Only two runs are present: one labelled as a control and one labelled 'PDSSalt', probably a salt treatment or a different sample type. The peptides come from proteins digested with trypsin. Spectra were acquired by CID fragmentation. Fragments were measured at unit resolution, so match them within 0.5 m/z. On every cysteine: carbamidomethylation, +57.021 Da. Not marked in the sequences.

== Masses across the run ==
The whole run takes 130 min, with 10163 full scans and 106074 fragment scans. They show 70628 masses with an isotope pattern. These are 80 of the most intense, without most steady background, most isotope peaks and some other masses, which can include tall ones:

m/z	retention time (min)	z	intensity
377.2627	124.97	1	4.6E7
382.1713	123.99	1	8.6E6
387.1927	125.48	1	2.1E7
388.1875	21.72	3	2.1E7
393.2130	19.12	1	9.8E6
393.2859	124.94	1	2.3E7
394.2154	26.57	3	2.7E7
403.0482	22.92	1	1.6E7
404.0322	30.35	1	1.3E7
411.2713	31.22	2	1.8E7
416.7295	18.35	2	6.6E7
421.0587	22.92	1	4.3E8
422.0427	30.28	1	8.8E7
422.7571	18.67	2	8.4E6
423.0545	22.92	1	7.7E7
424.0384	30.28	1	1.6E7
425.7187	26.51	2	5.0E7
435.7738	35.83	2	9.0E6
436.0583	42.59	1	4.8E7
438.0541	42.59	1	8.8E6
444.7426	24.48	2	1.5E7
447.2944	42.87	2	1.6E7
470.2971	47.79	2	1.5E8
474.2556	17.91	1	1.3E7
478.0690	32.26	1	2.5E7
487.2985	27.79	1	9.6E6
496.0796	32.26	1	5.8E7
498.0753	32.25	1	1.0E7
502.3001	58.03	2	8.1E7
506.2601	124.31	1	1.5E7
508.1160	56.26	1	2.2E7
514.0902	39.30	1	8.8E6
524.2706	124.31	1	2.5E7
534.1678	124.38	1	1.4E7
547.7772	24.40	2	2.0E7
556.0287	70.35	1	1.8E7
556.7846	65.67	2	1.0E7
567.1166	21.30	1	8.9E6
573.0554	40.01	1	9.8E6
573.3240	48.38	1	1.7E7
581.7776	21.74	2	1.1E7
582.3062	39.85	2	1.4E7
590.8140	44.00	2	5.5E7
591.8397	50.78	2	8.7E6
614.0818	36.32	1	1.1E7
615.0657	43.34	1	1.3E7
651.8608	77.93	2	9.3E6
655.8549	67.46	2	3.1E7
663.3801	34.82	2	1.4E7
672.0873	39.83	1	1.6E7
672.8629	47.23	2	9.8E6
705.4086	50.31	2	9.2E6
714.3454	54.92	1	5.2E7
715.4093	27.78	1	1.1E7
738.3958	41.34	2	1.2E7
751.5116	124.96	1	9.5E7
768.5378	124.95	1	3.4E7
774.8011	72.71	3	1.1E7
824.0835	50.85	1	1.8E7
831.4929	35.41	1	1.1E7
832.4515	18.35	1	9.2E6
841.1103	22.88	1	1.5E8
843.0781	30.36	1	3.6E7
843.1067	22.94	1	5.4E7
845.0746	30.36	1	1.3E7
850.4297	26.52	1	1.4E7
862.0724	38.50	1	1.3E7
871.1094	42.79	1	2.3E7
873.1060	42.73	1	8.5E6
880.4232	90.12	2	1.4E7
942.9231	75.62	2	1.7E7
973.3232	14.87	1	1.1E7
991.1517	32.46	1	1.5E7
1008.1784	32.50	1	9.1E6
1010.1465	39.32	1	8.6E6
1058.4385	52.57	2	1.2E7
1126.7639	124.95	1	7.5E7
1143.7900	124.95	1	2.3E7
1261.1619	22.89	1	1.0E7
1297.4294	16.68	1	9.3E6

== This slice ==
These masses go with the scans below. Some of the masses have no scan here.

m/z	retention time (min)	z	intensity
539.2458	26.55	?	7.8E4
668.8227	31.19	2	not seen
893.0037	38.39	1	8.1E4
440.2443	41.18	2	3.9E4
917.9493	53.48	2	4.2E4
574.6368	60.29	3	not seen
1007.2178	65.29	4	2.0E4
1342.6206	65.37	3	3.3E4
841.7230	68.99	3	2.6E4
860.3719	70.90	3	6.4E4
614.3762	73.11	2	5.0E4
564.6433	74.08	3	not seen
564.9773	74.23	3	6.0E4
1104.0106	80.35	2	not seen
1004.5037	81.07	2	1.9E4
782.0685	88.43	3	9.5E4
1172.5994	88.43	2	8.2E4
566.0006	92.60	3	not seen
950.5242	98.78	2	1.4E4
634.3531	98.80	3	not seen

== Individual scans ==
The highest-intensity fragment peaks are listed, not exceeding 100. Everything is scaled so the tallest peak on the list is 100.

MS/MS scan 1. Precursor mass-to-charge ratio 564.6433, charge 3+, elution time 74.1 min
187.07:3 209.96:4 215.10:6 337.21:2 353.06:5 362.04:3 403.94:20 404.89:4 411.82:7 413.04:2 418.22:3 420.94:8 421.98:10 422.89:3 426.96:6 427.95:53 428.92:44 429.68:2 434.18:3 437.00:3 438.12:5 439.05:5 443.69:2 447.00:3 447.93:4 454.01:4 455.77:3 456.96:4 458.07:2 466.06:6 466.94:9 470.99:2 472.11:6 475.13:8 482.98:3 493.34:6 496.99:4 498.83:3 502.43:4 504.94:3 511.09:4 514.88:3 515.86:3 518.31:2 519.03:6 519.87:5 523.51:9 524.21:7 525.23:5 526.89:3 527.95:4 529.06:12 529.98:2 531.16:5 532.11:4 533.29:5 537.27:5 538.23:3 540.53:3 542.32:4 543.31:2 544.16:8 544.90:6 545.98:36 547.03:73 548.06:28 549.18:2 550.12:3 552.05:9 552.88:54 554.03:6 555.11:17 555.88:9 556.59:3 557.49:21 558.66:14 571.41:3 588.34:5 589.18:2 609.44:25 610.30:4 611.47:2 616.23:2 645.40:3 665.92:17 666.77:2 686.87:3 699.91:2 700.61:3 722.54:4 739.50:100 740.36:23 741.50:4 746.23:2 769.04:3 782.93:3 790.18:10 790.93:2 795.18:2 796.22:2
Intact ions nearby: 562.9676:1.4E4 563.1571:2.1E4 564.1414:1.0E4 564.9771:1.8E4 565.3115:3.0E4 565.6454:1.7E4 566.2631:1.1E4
Shortlist:
#1 ITFLIGPDVSAHFFK [high]
What each peak is:
* 215.10 = b2
* 466.94 = y8-H2O(2+)
* 475.13 = b4
* 552.88 = y10(2+)
* 588.34 = b5
* 589.18 = b5 isotope
* 609.44 = y11(2+)
* 645.40 = b6
* 665.92 = y12(2+)
* 739.50 = y13(2+)
* 790.18 = y14(2+)

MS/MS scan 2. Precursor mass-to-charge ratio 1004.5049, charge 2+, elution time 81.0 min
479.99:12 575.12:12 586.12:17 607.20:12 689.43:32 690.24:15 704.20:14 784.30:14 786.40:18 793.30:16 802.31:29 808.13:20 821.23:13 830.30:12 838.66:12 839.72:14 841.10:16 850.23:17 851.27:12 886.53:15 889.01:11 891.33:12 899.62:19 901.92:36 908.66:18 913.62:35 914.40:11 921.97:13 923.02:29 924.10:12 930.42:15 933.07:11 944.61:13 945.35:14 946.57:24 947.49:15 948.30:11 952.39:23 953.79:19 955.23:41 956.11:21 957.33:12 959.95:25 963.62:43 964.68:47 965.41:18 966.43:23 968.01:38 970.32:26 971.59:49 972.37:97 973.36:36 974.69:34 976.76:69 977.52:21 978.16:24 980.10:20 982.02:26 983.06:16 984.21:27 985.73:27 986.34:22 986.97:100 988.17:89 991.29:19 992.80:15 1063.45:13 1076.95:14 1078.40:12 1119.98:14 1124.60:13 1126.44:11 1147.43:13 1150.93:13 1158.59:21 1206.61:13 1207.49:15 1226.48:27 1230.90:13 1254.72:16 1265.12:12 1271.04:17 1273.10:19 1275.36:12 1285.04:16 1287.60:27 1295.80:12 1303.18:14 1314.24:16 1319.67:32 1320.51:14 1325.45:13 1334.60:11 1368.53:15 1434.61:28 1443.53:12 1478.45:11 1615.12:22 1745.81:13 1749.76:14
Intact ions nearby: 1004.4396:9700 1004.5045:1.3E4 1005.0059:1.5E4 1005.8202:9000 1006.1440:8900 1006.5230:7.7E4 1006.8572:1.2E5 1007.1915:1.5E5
Shortlist:
#1 FGQQLFEDLQIGENELK [high]
What each peak is:
* 689.43 = y6
* 690.24 = y6 isotope
* 704.20 = b6-NH3
* 802.31 = y7
* 838.66 = y14(2+)
* 850.23 = b7
* 930.42 = y8
* 965.41 = b8
* 1078.40 = b9
* 1158.59 = y10
* 1206.61 = b10
* 1287.60 = y11
* 1319.67 = b11
* 1320.51 = b11 isotope
* 1434.61 = y12

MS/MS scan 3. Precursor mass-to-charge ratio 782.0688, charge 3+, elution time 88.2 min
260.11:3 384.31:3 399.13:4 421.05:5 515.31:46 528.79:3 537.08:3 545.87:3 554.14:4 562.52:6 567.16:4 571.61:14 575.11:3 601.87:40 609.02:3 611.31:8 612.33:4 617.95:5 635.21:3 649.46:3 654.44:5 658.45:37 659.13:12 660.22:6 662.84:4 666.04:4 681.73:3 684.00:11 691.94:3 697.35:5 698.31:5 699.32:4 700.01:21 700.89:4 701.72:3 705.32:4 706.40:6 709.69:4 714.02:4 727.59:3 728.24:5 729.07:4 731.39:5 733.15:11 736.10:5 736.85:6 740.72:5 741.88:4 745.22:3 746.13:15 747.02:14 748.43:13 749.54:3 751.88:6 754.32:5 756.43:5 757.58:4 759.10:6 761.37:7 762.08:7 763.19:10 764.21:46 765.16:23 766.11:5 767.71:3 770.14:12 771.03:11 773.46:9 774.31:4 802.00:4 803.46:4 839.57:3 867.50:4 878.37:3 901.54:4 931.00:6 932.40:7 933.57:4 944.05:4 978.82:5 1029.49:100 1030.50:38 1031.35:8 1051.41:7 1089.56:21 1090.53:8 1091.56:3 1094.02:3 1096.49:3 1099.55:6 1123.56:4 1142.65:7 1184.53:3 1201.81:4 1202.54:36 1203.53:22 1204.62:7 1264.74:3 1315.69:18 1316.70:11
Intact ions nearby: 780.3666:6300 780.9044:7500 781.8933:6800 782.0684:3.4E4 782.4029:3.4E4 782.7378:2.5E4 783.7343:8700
Shortlist:
#1 VNAVNLDFSEILPEDVEAELK [very high]
What each peak is:
* 260.11 = y2
* 384.31 = b4
* 515.31 = y9(2+)
* 571.61 = y10(2+)
* 601.87 = b11(2+)
* 611.31 = b6
* 612.33 = b6 isotope
* 658.45 = b12(2+)
* 684.00 = y12-H2O(2+)
* 803.46 = y7
* 867.50 = y15(2+)
* 1029.49 = y9
* 1089.56 = b10
* 1090.53 = b10 isotope
* 1142.65 = y10
* 1202.54 = b11
* 1203.53 = b11 isotope
* 1315.69 = b12
* 1316.70 = b12 isotope

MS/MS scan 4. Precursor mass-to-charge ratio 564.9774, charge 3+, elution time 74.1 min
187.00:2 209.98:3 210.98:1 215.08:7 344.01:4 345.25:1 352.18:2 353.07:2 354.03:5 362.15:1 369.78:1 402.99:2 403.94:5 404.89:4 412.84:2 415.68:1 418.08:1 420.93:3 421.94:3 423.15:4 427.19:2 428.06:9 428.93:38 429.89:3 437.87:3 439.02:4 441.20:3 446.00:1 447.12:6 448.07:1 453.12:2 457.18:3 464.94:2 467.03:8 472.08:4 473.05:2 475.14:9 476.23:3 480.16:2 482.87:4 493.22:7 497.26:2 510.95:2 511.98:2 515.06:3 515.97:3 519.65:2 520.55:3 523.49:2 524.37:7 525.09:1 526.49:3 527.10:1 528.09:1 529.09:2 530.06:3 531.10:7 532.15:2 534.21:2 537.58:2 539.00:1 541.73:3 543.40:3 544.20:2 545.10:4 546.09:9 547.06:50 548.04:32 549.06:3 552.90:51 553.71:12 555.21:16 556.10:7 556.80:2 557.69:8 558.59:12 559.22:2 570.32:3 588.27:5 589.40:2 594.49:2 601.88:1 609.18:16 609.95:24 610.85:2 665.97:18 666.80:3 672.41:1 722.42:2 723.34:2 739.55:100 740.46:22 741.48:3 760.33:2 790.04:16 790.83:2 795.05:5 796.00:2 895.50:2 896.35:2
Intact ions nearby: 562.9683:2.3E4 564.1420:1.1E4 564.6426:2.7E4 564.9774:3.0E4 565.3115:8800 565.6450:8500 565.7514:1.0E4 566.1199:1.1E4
Shortlist:
#1 ITFLIGPDVSAHFFK picked at isotope +1 [very high]
What each peak is:
* 215.08 = b2
* 428.93 = b8(2+)
* 441.20 = y3
* 475.14 = b4
* 476.23 = b4 isotope
* 524.37 = y9(2+)
* 552.90 = y10(2+)
* 558.59 = prec-H2O(3+)
* 570.32 = b5-H2O
* 588.27 = b5
* 589.40 = b5 isotope
* 609.18 = y11(2+)
* 665.97 = y12(2+)
* 739.55 = y13(2+)
* 790.04 = y14(2+)

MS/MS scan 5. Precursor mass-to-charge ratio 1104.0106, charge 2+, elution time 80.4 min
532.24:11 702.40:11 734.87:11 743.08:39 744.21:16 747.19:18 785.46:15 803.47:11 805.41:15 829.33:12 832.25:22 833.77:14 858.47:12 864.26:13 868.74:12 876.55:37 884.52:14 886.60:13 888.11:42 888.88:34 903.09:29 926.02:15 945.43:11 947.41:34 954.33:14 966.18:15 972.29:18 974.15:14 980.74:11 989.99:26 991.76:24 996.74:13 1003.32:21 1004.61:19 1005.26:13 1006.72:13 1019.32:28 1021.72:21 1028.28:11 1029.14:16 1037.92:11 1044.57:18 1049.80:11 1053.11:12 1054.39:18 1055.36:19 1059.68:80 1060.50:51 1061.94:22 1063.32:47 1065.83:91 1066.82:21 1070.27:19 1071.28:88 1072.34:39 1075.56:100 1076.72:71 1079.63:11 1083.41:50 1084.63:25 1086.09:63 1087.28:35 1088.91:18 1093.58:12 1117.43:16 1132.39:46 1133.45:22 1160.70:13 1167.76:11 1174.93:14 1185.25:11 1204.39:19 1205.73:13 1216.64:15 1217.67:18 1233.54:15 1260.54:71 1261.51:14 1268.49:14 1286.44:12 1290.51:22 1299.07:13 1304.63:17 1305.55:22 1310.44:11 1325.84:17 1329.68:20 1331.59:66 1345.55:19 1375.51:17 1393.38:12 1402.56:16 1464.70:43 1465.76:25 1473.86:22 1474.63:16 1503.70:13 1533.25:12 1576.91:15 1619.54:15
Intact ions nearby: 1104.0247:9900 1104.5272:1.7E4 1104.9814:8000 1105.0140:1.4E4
Shortlist:
#1 SDDDPNVFLVNDFEDPLQK [high]
What each peak is:
* 743.08 = b7
* 744.21 = b7 isotope
* 858.47 = y7-H2O
* 876.55 = y7
* 888.11 = y15(2+)
* 1003.32 = b9 or y17(2+)
* 1204.39 = y10
* 1216.64 = b11
* 1331.59 = b12
* 1464.70 = y12
* 1465.76 = y12 isotope

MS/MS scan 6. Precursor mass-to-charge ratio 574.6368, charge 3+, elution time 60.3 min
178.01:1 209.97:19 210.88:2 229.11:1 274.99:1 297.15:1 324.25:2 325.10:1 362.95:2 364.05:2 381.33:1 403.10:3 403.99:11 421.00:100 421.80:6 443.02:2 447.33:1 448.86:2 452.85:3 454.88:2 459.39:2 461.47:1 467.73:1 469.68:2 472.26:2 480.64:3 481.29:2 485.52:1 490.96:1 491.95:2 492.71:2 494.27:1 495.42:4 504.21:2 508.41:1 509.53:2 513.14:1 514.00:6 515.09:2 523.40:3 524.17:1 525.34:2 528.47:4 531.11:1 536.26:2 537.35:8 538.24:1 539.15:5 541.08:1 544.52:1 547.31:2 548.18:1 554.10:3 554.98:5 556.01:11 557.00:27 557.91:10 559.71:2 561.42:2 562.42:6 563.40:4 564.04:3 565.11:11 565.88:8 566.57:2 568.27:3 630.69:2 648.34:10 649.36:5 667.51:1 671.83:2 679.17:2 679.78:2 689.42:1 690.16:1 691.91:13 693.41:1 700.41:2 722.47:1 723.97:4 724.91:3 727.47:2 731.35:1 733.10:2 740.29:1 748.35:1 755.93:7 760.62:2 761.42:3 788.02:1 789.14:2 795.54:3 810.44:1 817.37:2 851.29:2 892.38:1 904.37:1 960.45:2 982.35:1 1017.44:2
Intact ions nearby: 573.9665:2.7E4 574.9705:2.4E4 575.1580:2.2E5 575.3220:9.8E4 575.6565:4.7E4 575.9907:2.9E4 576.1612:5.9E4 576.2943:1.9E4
Shortlist:
#1 SIYHTLNMLSVDVTK picked at isotope +1 [moderate]
What each peak is:
* 364.05 = b3
* 480.64 = b8(2+)
* 537.35 = b9(2+)
* 648.34 = y6
* 649.36 = y6 isotope
* 761.42 = y7

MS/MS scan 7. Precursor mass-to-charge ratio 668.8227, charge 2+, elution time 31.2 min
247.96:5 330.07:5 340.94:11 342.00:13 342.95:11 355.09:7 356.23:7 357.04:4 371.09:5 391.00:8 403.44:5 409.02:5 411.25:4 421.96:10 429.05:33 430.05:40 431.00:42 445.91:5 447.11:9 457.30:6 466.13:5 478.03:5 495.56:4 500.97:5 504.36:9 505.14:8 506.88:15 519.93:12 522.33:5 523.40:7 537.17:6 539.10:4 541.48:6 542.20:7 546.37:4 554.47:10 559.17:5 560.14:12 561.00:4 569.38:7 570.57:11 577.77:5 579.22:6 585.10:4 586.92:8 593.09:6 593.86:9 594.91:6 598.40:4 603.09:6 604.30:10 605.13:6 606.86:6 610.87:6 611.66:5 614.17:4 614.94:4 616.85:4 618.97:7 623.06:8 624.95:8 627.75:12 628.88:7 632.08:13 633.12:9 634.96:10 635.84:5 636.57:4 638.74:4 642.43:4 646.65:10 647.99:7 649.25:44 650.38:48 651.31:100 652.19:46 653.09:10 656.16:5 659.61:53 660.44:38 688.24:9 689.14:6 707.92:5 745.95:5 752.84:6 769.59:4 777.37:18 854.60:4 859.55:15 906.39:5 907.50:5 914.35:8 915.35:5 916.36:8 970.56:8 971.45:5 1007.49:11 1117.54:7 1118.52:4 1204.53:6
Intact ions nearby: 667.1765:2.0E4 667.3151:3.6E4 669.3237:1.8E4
Shortlist:
#1 IDTTEKPGQFSN [very high]
What each peak is:
* 330.07 = b3
* 421.96 = b8(2+)
* 431.00 = b4
* 504.36 = y9(2+)
* 542.20 = b5-H2O
* 560.14 = b5
* 561.00 = b5 isotope
* 649.25 = y6
* 659.61 = prec-H2O(2+)
* 688.24 = b6
* 777.37 = y7
* 906.39 = y8
* 970.56 = b9
* 971.45 = b9 isotope
* 1007.49 = y9
* 1117.54 = b10
* 1118.52 = b10 isotope
* 1204.53 = b11

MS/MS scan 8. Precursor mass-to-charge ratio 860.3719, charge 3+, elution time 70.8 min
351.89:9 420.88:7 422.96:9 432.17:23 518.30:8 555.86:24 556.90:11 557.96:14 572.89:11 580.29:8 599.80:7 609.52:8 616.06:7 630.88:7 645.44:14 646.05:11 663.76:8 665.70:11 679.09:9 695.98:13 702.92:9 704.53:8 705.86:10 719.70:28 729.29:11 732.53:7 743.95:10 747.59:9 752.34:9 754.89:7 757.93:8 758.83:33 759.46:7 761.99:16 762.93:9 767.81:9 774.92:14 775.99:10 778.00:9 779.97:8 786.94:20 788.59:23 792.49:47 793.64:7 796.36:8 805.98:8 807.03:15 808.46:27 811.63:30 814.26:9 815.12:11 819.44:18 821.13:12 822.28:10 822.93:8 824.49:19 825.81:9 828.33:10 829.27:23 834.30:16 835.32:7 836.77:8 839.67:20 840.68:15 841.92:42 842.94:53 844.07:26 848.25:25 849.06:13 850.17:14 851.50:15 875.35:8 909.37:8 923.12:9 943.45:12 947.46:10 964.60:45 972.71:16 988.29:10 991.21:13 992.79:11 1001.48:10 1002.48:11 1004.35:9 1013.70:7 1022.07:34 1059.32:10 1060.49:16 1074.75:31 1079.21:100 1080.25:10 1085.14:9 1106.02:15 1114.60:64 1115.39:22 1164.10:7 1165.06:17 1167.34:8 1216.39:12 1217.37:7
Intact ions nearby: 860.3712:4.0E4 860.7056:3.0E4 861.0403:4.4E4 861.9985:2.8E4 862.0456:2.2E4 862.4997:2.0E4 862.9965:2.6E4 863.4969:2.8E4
Shortlist: unknown

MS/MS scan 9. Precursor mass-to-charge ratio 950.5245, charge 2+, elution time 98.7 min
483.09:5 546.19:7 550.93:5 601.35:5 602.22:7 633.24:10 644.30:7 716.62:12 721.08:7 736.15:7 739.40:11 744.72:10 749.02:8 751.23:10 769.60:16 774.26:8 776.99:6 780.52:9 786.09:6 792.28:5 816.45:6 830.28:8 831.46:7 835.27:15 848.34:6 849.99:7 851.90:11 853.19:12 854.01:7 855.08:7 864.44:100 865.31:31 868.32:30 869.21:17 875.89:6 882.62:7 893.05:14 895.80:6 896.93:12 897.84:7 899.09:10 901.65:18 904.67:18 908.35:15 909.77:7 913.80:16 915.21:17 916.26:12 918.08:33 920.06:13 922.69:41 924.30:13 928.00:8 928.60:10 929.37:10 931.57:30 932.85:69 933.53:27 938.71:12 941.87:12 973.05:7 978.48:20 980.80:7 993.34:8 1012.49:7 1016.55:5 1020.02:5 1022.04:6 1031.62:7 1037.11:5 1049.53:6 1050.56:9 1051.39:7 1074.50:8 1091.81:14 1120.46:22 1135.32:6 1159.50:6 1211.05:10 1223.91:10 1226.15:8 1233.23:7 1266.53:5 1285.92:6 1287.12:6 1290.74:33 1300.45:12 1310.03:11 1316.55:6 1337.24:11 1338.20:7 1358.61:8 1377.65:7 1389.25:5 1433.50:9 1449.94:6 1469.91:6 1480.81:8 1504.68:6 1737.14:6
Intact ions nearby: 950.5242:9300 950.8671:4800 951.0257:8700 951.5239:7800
Shortlist:
#1 TAPINIGLAAFDLLDDIK [very high]
What each peak is:
* 716.62 = y6
* 780.52 = b8
* 864.44 = y16(2+)
* 904.67 = b10-H2O
* 922.69 = b10
* 941.87 = prec-H2O(2+)
* 978.48 = y8
* 1031.62 = y9-H2O
* 1049.53 = y9
* 1120.46 = y10
* 1290.74 = y12

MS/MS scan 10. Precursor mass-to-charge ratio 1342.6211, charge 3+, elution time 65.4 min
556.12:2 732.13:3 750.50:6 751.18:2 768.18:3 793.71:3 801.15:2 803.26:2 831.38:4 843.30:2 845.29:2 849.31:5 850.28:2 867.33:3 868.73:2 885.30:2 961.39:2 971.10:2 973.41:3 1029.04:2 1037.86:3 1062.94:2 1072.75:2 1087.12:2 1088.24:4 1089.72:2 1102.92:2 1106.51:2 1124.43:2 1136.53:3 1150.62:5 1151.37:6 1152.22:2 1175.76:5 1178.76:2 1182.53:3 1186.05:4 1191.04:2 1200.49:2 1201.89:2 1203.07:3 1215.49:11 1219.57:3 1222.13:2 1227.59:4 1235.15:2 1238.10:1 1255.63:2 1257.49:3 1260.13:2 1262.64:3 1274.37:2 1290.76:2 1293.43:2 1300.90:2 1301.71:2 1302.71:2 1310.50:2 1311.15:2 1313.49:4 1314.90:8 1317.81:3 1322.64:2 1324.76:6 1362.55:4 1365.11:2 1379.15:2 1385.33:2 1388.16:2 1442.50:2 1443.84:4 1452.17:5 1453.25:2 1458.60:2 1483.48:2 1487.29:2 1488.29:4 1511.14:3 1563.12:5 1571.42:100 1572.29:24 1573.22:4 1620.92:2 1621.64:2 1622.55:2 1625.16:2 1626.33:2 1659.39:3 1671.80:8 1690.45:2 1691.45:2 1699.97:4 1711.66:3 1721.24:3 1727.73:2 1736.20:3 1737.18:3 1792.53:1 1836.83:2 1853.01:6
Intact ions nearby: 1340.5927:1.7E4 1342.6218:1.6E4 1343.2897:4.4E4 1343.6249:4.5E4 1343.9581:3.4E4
Shortlist:
#1 EPEAEETVPAAEESDAAPEETEEKPEIVIETAPADFR [high]
What each peak is:
* 556.12 = b5
* 867.33 = b8-H2O
* 885.30 = b8
* 1124.43 = b11
* 1150.62 = y20(2+)
* 1186.05 = y21(2+)
* 1322.64 = y24(2+)
* 1571.42 = y29(2+)
* 1620.92 = y30(2+)
* 1853.01 = b35(2+)

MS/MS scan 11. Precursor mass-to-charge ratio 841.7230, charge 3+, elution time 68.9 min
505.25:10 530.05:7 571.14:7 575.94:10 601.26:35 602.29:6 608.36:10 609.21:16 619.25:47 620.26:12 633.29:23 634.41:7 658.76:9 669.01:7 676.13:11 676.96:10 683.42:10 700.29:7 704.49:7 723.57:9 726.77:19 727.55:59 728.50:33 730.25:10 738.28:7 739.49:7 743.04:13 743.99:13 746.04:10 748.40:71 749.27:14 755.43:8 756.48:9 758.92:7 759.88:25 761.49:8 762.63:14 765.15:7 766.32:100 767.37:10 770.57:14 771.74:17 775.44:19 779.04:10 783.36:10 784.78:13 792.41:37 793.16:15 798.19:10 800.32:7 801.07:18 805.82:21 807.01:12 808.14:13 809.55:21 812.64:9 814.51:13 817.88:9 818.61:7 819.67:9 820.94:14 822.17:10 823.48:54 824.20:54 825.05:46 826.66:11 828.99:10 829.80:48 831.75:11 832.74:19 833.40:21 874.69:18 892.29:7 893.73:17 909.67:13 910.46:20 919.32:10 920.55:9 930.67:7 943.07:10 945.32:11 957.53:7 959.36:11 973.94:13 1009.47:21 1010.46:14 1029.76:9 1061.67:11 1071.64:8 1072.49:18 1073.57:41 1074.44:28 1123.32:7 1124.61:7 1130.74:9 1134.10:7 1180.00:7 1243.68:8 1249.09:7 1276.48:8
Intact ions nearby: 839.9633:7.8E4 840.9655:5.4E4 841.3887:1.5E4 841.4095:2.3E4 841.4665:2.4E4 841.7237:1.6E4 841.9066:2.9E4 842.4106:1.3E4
Shortlist:
#1 EENQSPAYALSEIDEAAAGAETQK picked at isotope +1 [high]
What each peak is:
* 505.25 = y4
* 571.14 = b5-NH3
* 633.29 = y6
* 634.41 = y6 isotope
* 704.49 = y7
* 738.28 = b7-H2O
* 775.44 = y8
* 829.80 = b15-H2O(2+)
* 919.32 = b8 or y18(2+)
* 957.53 = y10-H2O
* 973.94 = b19(2+)
* 1009.47 = b20(2+)
* 1124.61 = b22(2+)

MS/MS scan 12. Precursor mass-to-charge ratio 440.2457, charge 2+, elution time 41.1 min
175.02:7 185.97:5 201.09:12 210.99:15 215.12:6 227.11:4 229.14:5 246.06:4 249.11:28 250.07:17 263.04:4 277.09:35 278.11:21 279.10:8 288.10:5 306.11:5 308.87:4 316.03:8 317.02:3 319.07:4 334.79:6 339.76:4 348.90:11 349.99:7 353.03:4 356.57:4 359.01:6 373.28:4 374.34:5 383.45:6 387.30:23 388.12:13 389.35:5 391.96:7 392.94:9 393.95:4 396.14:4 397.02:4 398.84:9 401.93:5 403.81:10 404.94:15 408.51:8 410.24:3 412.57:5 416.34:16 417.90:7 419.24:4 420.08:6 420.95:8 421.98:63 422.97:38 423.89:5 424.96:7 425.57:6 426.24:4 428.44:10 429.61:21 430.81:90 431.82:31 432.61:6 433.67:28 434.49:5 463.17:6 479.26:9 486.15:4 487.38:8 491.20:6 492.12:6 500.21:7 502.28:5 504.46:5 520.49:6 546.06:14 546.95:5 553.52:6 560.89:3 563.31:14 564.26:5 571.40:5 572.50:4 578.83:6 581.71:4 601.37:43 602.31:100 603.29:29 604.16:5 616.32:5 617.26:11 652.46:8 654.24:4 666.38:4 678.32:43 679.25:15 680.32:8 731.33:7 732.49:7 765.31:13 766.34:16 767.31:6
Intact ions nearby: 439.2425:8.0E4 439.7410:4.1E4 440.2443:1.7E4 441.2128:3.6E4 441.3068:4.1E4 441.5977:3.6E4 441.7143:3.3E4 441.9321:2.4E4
Shortlist: unassigned

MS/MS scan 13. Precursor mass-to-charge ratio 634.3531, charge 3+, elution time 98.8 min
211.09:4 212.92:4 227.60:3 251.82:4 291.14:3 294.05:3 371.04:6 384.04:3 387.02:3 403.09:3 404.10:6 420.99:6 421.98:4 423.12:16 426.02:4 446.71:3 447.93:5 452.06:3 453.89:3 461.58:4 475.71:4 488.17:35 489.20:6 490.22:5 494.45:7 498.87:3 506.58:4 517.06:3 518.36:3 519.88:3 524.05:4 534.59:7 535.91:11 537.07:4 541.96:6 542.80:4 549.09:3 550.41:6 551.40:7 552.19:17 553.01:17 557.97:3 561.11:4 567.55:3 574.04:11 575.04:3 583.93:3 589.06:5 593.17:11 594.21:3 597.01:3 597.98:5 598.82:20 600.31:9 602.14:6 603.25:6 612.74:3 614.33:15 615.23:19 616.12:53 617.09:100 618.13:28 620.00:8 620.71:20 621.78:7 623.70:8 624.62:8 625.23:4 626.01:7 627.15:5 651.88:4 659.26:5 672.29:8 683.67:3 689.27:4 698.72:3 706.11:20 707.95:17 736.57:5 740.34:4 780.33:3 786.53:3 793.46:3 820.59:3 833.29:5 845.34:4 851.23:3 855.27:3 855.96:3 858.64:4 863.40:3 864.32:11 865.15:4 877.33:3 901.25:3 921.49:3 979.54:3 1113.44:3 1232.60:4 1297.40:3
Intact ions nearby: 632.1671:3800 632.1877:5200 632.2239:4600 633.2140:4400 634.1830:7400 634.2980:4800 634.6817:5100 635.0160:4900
Shortlist: unknown

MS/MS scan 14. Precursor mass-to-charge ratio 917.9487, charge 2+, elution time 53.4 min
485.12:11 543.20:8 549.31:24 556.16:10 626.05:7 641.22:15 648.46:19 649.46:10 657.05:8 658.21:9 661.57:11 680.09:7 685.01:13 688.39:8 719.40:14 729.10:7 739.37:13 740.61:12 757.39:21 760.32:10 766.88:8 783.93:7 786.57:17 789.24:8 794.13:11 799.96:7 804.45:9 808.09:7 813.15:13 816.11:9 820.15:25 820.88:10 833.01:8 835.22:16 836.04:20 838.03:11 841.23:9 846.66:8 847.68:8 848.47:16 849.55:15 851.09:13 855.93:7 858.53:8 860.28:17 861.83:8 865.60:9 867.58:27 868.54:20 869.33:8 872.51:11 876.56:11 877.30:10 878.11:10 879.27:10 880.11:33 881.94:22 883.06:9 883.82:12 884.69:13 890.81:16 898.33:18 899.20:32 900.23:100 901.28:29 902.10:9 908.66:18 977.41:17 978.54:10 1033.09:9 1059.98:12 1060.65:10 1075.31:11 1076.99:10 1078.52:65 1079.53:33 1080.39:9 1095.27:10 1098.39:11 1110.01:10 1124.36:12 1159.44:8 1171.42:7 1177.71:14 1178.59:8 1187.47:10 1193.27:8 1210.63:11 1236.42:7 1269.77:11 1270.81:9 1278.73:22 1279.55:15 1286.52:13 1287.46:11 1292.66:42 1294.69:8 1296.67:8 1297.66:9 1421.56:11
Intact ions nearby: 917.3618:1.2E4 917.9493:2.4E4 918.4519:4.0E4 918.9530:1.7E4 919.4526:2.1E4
Shortlist:
#1 LGENEDVTEEAVSTTLK [very high]
What each peak is:
* 543.20 = b5
* 549.31 = y5
* 641.22 = b6-NH3
* 648.46 = y6
* 649.46 = y6 isotope
* 658.21 = b6
* 719.40 = y7
* 739.37 = b7-H2O
* 757.39 = b7
* 833.01 = y15(2+)
* 848.47 = y8
* 977.41 = y9
* 978.54 = y9 isotope
* 1078.52 = y10
* 1079.53 = y10 isotope
* 1177.71 = y11
* 1178.59 = y11 isotope
* 1187.47 = b11
* 1286.52 = b12
* 1287.46 = b12 isotope
* 1292.66 = y12
* 1421.56 = y13

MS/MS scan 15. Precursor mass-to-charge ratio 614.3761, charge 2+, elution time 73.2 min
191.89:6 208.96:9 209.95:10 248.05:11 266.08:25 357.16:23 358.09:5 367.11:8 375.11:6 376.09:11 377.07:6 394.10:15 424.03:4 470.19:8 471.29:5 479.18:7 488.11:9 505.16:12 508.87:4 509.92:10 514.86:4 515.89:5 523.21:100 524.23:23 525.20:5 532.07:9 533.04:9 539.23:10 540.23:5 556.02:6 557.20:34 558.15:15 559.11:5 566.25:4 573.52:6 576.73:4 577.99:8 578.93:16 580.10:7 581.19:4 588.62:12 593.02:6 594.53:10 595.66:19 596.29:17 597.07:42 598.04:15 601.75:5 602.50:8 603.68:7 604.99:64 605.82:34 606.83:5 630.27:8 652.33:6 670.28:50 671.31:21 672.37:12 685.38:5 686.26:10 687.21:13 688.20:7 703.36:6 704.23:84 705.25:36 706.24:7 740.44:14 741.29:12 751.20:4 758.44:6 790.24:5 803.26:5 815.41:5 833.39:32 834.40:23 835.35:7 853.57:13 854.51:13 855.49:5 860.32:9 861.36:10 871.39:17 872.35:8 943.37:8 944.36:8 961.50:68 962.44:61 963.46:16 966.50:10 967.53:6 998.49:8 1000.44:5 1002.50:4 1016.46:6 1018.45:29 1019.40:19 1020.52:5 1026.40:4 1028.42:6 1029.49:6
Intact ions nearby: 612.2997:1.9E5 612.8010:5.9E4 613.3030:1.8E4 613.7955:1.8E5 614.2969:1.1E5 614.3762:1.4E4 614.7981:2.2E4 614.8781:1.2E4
Shortlist:
#1 NFLLGNVIPLK [moderate]
What each peak is:
* 357.16 = y3 or b3-H2O
* 375.11 = b3
* 488.11 = b4
* 557.20 = y10(2+)
* 604.99 = prec-H2O(2+)
* 740.44 = y7 or b7-H2O
* 758.44 = b7
* 853.57 = y8
* 854.51 = b8-NH3
* 855.49 = b8-NH3 isotope
* 871.39 = b8
* 872.35 = b8 isotope
* 966.50 = y9
* 967.53 = y9 isotope

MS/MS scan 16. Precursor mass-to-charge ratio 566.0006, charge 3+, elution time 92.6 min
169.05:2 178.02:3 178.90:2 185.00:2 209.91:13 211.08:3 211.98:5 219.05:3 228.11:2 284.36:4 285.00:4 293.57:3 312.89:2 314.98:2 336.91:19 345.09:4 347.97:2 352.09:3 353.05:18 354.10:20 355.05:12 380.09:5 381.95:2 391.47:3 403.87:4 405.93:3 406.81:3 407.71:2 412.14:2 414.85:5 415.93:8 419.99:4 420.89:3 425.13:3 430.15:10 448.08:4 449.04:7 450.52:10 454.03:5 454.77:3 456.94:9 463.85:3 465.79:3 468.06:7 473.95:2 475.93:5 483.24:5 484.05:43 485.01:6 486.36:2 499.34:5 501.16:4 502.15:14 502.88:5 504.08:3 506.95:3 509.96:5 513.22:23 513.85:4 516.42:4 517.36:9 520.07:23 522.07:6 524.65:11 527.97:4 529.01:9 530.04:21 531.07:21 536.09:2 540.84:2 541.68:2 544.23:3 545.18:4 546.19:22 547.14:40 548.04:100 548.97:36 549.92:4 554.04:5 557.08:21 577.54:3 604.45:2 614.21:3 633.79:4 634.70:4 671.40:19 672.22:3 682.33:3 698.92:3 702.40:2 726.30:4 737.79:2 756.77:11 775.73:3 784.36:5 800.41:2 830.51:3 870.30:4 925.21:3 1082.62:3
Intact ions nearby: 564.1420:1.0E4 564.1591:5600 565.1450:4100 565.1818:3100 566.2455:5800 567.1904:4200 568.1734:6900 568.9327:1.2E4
Shortlist:
#1 AIVDSIVTLIGAIPDAK [high]
What each peak is:
* 430.15 = y4
* 456.94 = b9(2+)
* 486.36 = b5
* 513.22 = b10(2+)
* 671.40 = y7
* 672.22 = y7 isotope
* 756.77 = y15(2+)
* 784.36 = y8
* 1082.62 = b11

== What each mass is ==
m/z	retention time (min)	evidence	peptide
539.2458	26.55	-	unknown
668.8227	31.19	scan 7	IDTTEKPGQFSN
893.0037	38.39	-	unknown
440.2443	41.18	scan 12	unknown
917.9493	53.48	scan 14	LGENEDVTEEAVSTTLK
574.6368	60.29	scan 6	SIYHTLNMLSVDVTK picked at isotope +1 (uncertain)
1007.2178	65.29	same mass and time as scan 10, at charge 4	EPEAEETVPAAEESDAAPEETEEKPEIVIETAPADFR
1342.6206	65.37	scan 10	EPEAEETVPAAEESDAAPEETEEKPEIVIETAPADFR
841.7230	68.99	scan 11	EENQSPAYALSEIDEAAAGAETQK picked at isotope +1
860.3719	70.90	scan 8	unknown
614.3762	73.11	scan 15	NFLLGNVIPLK (uncertain)
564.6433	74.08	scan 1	ITFLIGPDVSAHFFK
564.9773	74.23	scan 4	ITFLIGPDVSAHFFK picked at isotope +1
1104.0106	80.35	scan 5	SDDDPNVFLVNDFEDPLQK
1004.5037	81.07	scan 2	FGQQLFEDLQIGENELK
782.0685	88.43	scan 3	VNAVNLDFSEILPEDVEAELK
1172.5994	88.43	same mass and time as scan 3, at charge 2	VNAVNLDFSEILPEDVEAELK
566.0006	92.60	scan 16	AIVDSIVTLIGAIPDAK
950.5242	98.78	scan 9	TAPINIGLAAFDLLDDIK
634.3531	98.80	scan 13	unknown